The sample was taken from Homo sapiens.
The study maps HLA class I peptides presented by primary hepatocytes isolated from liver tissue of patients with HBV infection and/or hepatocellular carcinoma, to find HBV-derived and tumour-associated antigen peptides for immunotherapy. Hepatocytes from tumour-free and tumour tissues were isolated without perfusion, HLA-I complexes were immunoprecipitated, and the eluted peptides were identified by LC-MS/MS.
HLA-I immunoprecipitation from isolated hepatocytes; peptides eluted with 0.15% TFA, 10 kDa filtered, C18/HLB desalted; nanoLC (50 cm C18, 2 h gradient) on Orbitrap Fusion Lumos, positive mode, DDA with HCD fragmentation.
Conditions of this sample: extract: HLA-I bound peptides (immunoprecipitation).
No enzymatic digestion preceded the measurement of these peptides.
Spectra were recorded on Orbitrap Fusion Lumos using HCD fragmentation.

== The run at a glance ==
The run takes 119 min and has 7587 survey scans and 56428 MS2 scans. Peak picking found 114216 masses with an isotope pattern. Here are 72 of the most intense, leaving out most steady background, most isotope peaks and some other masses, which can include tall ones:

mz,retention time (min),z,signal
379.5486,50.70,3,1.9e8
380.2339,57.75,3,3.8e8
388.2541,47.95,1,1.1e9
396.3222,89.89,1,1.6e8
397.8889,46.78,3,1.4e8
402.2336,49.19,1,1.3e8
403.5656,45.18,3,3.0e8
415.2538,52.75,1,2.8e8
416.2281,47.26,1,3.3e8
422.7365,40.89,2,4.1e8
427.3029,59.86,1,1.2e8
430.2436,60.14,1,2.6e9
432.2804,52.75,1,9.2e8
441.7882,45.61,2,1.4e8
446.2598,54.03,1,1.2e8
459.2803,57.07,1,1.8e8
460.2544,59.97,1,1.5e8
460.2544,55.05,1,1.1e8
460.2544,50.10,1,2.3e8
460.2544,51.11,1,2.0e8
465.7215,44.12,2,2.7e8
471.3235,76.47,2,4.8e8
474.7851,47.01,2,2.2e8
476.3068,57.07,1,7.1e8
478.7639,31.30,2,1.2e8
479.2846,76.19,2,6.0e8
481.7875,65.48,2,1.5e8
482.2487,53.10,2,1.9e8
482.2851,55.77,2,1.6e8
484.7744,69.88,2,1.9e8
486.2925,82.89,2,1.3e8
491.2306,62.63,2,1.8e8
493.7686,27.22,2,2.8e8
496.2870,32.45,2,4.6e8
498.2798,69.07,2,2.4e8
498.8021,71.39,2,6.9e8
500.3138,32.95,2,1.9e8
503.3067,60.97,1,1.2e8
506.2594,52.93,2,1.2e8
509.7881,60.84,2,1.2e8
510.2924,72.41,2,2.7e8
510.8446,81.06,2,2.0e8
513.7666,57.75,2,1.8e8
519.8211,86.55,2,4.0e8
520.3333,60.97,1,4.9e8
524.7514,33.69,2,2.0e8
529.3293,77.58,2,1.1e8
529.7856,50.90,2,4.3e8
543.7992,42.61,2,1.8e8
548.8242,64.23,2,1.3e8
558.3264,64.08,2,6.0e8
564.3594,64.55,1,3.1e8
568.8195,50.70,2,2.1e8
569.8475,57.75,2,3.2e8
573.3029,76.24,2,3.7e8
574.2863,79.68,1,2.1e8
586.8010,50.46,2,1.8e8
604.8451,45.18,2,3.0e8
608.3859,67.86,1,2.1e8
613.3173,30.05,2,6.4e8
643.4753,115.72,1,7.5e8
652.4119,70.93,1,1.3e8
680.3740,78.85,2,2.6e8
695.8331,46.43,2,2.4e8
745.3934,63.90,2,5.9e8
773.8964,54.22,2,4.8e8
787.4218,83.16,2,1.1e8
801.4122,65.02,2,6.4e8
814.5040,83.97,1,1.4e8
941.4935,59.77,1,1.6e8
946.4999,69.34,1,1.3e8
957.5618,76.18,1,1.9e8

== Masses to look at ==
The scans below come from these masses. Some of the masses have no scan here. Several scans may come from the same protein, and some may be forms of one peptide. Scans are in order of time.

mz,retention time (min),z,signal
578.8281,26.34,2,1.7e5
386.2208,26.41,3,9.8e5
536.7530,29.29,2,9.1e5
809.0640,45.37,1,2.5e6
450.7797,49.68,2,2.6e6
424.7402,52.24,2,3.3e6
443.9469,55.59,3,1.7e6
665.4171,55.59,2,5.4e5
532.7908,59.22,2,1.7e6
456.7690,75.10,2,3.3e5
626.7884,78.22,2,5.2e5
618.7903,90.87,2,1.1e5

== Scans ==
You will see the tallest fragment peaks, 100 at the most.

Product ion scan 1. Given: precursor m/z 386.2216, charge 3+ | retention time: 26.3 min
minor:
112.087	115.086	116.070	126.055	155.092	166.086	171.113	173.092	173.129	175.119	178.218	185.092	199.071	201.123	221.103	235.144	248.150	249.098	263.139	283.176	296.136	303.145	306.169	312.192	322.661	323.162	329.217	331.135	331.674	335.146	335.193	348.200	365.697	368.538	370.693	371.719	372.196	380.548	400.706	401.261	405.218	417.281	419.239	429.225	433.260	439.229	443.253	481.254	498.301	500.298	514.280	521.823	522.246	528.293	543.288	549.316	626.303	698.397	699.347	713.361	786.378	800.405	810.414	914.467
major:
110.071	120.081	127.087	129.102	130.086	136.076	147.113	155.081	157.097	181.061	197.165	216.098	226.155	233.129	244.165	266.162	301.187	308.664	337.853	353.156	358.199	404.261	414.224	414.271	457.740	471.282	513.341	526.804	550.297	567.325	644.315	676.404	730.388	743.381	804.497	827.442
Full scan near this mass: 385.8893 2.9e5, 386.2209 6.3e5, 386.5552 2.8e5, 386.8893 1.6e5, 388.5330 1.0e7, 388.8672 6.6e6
Leading candidate: SQHKYVIGPK, probability 0.99
Protein: Vigilin (HDLBP, Q00341)
Fragment ions: y1+ (147.113) | y2+ (244.165) | y3+ (301.187) | y4+ (414.271) | y5+ (513.341) | y6+ (676.404) | y7+ (804.497) | y8++ (471.282) | b2+ (216.098) | b3+ (353.156) | b4+ (481.254) | b5+ (644.315) | b5++ (322.661) | b6+ (743.381) | b6++ (372.196) | y1-H2O+ (129.102) | y1-NH3+ (130.086) | y2-H2O+ (226.155) | y3-H2O+ (283.176) | y9-NH3++ (526.804) | b2-NH3+ (199.071) | b3-H2O+ (335.146) | b5-H2O+ (626.303) | precursor-NH3+++ (380.548) | internal HKY (429.225) | internal HKYV (528.293) | imm. H (110.071) | imm. Y (136.076)
Another precursor seems to contribute: KISPYYRTK/3 at m/z 385.89, with b3+ (329.217) | y3+ (404.261) | y4+ (567.325) | y5+ (730.388) | y6+ (827.442) | y7+ (914.467)

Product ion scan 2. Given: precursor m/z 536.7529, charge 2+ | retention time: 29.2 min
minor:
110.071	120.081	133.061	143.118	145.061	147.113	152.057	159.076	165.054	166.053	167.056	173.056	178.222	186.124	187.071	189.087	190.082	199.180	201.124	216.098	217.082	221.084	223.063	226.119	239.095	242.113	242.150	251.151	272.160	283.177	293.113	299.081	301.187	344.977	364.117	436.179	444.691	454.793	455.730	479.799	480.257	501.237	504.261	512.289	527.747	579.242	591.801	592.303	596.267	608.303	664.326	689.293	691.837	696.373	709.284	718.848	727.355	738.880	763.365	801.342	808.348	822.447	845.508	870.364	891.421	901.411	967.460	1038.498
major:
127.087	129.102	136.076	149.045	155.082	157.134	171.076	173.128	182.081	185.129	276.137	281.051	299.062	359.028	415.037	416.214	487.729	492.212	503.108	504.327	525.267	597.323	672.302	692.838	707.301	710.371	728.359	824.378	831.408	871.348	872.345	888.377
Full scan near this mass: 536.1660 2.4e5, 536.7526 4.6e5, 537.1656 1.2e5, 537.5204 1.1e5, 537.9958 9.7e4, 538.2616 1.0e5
Leading candidate: ALSEM[Oxidation]KSQY, probability 0.99
Protein: Ankycorbin (RAI14, Q9P0K7)
Fragment ions: y1+ (182.081) | y4+ (525.267) | y5+ (672.302) | y6+ (801.342) | y7+ (888.377) | y7++ (444.691) | y8++ (501.237) | b2+ (185.129) | b3+ (272.160) | b7+ (763.365) | b8+ (891.421) | y2-NH3+ (293.113) | y5-CH4SO+ (608.303) | y7-CH4SO+ (824.378) | y7-H2O+ (870.364) | y7-NH3+ (871.348) | y7-NH3++ (436.179) | a2+ (157.134) | precursor-H2O++ (527.747) | internal SEM[Oxidation] (364.117) | internal SEM[Oxidation]K (492.212) | imm. Y (136.076)

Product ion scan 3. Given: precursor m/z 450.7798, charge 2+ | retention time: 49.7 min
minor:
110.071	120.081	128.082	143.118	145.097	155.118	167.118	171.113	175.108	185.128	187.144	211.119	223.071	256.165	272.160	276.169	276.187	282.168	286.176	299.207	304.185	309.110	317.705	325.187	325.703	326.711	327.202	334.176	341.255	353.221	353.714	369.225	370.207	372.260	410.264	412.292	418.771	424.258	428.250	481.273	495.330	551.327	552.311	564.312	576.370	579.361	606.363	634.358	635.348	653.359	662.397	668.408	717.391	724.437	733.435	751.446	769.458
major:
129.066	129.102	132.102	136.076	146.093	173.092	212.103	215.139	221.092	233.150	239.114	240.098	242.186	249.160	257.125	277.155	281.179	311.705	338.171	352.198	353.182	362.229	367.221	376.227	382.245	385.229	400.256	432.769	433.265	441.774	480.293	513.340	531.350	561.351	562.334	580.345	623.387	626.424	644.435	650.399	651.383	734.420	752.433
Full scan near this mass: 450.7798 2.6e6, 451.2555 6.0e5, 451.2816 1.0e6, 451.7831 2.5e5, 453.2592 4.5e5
Leading candidate: QQIKVATL, probability 0.99
Protein: Vigilin (HDLBP, Q00341)
Fragment ions: y1+ (132.102) | y2+ (233.150) | y3+ (304.185) | y5+ (531.350) | y6+ (644.435) | b2+ (257.125) | b3+ (370.207) | b6+ (668.408) | b7+ (769.458) | b7++ (385.229) | y2-H2O+ (215.139) | y3-H2O+ (286.176) | y5-H2O+ (513.340) | y6-H2O+ (626.424) | b2-H2O+ (239.114) | b2-NH3+ (240.098) | b3-H2O+ (352.198) | b3-NH3+ (353.182) | b4-H2O+ (480.293) | b4-NH3+ (481.273) | b5-H2O+ (579.361) | b5-NH3+ (580.345) | b6-H2O+ (650.399) | b6-NH3+ (651.383) | b6-H2O++ (325.703) | b7-H2O+ (751.446) | b7-NH3+ (752.433) | b7-H2O++ (376.227) | precursor-H2O++ (441.774) | internal VA-CO (143.118) | internal AT-CO (145.097) | internal VA (171.113) | internal AT (173.092) | internal IK (242.186) | internal VAT (272.160) | internal KVA (299.207) | internal IKV (341.255) | internal KVAT (400.256) | internal IKVA (412.292)

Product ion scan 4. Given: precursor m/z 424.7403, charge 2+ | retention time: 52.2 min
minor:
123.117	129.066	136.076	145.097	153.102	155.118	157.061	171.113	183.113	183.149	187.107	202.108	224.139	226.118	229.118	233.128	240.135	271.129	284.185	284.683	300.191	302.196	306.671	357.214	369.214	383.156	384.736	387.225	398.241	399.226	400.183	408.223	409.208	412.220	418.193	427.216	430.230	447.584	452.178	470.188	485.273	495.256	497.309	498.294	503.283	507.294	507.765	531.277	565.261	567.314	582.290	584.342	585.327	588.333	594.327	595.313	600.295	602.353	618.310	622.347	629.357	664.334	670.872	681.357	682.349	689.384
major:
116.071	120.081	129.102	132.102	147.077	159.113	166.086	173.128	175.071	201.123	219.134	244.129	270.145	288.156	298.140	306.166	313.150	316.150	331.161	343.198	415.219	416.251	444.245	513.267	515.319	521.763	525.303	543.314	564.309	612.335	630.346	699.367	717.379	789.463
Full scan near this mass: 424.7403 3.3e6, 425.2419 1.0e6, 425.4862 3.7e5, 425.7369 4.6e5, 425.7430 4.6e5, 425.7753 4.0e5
Leading candidate: KDSLVSSL, probability 0.90
Protein: Cleavage and polyadenylation specificity factor subunit 2 (CPSF2, Q9P2I0)
Fragment ions: y1+ (132.102) | y2+ (219.134) | y3+ (306.166) | b2+ (244.129) | b3+ (331.161) | b4+ (444.245) | b5+ (543.314) | b6+ (630.346) | b7+ (717.379) | y2-H2O+ (201.123) | y3-H2O+ (288.156) | y4-H2O+ (387.225) | b2-H2O+ (226.118) | b3-H2O+ (313.150) | b4-NH3+ (427.216) | b5-H2O+ (525.303) | b6-H2O+ (612.335) | b6-H2O++ (306.671) | b7-H2O+ (699.367) | a4+ (416.251) | a5+ (515.319) | a6+ (602.353) | a7+ (689.384) | internal SS-CO (147.077) | internal SS-H2O (157.061) | internal VS-CO (159.113) | internal SS (175.071) | internal VS (187.107) | internal DSL-H2O (298.140) | internal SLV (300.191) | internal DSL (316.150) | internal DSLV (415.219)

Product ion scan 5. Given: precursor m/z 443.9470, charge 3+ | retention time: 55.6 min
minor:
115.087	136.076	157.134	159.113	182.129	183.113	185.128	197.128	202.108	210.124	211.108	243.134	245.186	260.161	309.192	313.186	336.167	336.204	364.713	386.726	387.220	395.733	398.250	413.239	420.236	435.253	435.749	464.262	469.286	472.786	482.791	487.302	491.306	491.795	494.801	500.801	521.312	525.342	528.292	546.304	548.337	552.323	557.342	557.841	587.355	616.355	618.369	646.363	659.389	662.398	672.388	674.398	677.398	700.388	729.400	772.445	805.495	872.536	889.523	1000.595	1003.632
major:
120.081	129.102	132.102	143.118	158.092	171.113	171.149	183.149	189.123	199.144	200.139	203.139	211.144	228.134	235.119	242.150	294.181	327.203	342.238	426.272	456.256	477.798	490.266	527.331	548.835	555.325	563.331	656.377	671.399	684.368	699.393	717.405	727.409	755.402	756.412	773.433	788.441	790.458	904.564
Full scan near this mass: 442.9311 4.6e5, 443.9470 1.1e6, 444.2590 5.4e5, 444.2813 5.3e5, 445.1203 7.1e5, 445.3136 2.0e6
Leading candidate: VVQVVKPHTPLI, probability 0.99
Protein: Alpha-ketoglutarate dehydrogenase component 4 (KGD4, P82909)
Fragment ions: y1+ (132.102) | y2+ (245.186) | y3+ (342.238) | y6+ (677.398) | y7+ (805.495) | y8+ (904.564) | y9+ (1003.632) | b2+ (199.144) | b3+ (327.203) | b4+ (426.272) | b5+ (525.342) | b9++ (494.801) | y6-H2O+ (659.389) | y10-H2O++ (557.342) | y10-NH3++ (557.841) | b3-H2O+ (309.192) | a2+ (171.149) | internal PHT (336.167) | internal KPHT (464.262) | internal PHTPL (546.304)

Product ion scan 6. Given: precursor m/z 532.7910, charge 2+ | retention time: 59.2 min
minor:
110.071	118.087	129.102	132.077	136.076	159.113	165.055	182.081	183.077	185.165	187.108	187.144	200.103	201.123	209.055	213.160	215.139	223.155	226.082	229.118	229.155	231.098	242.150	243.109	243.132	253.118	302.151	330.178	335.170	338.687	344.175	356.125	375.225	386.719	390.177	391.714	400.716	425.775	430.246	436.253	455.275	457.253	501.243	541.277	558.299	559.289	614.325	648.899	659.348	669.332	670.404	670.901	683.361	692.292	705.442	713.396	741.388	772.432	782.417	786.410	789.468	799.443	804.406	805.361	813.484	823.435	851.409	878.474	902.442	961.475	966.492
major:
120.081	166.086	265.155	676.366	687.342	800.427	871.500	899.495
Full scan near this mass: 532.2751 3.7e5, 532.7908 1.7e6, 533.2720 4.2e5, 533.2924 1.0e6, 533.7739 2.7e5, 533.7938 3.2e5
Leading candidate: SVNRTEIVF, probability 0.99
Protein: Vigilin (HDLBP, Q00341)
Fragment ions: y1+ (166.086) | y2+ (265.155) | y7+ (878.474) | b2+ (187.108) | b4+ (457.253) | b5+ (558.299) | b6+ (687.342) | b6++ (344.175) | b7+ (800.427) | b7++ (400.716) | b8+ (899.495) | b5-NH3+ (541.277) | b6-H2O+ (669.332) | b6-H2O++ (335.170) | b7-H2O+ (782.417) | b7-H2O++ (391.714) | a2+ (159.113) | a6+ (659.348) | a7+ (772.432) | a8+ (871.500) | internal IV-CO (185.165) | internal IV (213.160) | internal EI-CO (215.139) | internal TE (231.098) | internal EI (243.132) | internal NRTE (501.243) | imm. F (120.081)

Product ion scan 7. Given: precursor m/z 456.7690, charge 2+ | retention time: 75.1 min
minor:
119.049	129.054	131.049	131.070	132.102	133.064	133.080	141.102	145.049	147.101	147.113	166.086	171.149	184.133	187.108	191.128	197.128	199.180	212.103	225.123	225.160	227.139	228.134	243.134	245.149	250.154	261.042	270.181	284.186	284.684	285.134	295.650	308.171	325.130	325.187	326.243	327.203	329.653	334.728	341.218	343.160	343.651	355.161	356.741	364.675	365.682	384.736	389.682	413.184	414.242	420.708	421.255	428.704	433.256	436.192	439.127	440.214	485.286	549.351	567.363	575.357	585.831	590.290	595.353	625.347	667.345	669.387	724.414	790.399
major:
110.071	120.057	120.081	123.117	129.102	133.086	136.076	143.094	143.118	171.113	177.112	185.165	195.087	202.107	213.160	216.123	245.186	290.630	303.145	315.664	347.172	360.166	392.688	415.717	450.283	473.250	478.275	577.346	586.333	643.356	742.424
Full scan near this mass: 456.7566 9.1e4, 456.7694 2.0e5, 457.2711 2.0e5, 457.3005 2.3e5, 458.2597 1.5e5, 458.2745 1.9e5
Leading candidate: AVVGILGHF, probability 0.99
Protein: UDP-N-acetylglucosamine--dolichyl-phosphate N-acetylglucosaminephosphotransferase (DPAGT1, Q9H3H5)
Fragment ions: y1+ (166.086) | y2+ (303.145) | y3+ (360.166) | y4+ (473.250) | y5+ (586.333) | y6+ (643.356) | y7+ (742.424) | b2+ (171.113) | b3+ (270.181) | b4+ (327.203) | y2-H2O+ (285.134) | a2+ (143.118) | internal LGH (308.171) | internal GILG (341.218) | internal ILGH (421.255) | imm. H (110.071) | imm. F (120.081)

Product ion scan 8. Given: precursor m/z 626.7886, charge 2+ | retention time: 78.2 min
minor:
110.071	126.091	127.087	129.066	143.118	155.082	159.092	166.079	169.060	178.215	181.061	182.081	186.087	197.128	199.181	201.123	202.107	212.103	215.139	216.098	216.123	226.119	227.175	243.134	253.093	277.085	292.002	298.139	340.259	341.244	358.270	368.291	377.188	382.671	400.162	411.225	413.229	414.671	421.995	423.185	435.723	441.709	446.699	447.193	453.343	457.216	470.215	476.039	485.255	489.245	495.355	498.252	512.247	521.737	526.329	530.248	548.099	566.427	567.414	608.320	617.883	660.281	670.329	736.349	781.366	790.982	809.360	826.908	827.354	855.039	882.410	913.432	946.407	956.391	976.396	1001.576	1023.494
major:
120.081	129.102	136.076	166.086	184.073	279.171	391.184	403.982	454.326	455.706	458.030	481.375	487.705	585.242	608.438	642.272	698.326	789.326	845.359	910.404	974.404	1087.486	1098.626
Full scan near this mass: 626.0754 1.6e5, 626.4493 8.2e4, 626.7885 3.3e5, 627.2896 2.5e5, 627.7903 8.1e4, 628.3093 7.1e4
Leading candidate: GQFHDLM[Oxidation]ELF, probability 0.99
Protein: Serine/threonine-protein phosphatase 2A catalytic subunit beta isoform (PPP2CB, P62714) (or a close relative)
Fragment ions: y1+ (166.086) | y2+ (279.171) | b2+ (186.087) | b4+ (470.215) | b5+ (585.242) | b6+ (698.326) | b7+ (845.359) | b7++ (423.185) | b8+ (974.404) | b8++ (487.705) | b9+ (1087.486) | b2-NH3+ (169.060) | b7-CH4SO+ (781.366) | b7-H2O+ (827.354) | b7-NH3++ (414.671) | b8-CH4SO+ (910.404) | b8-H2O+ (956.391) | b9-CH4SO+ (1023.494) | a6+ (670.329) | a8+ (946.407) | internal FHD (400.162) | imm. H (110.071) | imm. F (120.081)

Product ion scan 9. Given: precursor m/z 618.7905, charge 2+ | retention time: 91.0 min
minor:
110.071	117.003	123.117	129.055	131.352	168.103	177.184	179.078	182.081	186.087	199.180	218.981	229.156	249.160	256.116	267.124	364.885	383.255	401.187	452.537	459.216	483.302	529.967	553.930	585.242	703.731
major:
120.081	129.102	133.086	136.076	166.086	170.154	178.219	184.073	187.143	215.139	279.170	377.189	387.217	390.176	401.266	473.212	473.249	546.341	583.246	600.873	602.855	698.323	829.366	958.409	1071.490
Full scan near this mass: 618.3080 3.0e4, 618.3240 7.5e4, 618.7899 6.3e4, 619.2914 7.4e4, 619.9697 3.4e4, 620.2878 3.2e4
Compared with scan 8, this peptide measures about 16.00 Da lighter. The peaks in common include scan 8's b2+, b5+, b6+, y1+ and y2+. Shifted by that mass: that scan's b7+ to 829.366, b8+ to 958.409, b9+ to 1071.490.
Leading candidate: GQFHDLMELF, probability 0.99
Protein: Serine/threonine-protein phosphatase 2A catalytic subunit beta isoform (PPP2CB, P62714) (or a close relative)
Fragment ions: y1+ (166.086) | y2+ (279.170) | b2+ (186.087) | b5+ (585.242) | b6+ (698.323) | b7+ (829.366) | b8+ (958.409) | b9+ (1071.490) | imm. H (110.071) | imm. F (120.081)

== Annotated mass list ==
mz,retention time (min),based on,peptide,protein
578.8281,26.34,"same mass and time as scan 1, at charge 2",SQHKYVIGPK,HDLBP
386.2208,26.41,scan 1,SQHKYVIGPK,HDLBP
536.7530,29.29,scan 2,ALSEM[Oxidation]KSQY,RAI14
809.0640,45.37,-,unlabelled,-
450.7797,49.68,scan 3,QQIKVATL,HDLBP
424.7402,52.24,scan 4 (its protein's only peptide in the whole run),KDSLVSSL,CPSF2 (rests on one peptide)
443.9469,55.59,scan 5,VVQVVKPHTPLI,KGD4
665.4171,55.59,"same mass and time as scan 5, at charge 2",VVQVVKPHTPLI,KGD4
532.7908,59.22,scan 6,SVNRTEIVF,HDLBP
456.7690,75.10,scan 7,AVVGILGHF,DPAGT1
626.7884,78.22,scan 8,GQFHDLM[Oxidation]ELF,PPP2CB (or a close relative)
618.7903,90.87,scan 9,GQFHDLMELF,PPP2CB (or a close relative)

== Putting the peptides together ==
- Scans 1, 3 and 6: 3 peptides of Vigilin (HDLBP, Q00341). These scans cover residues 22-29, 262-270 and 305-314 of its 1268 residues.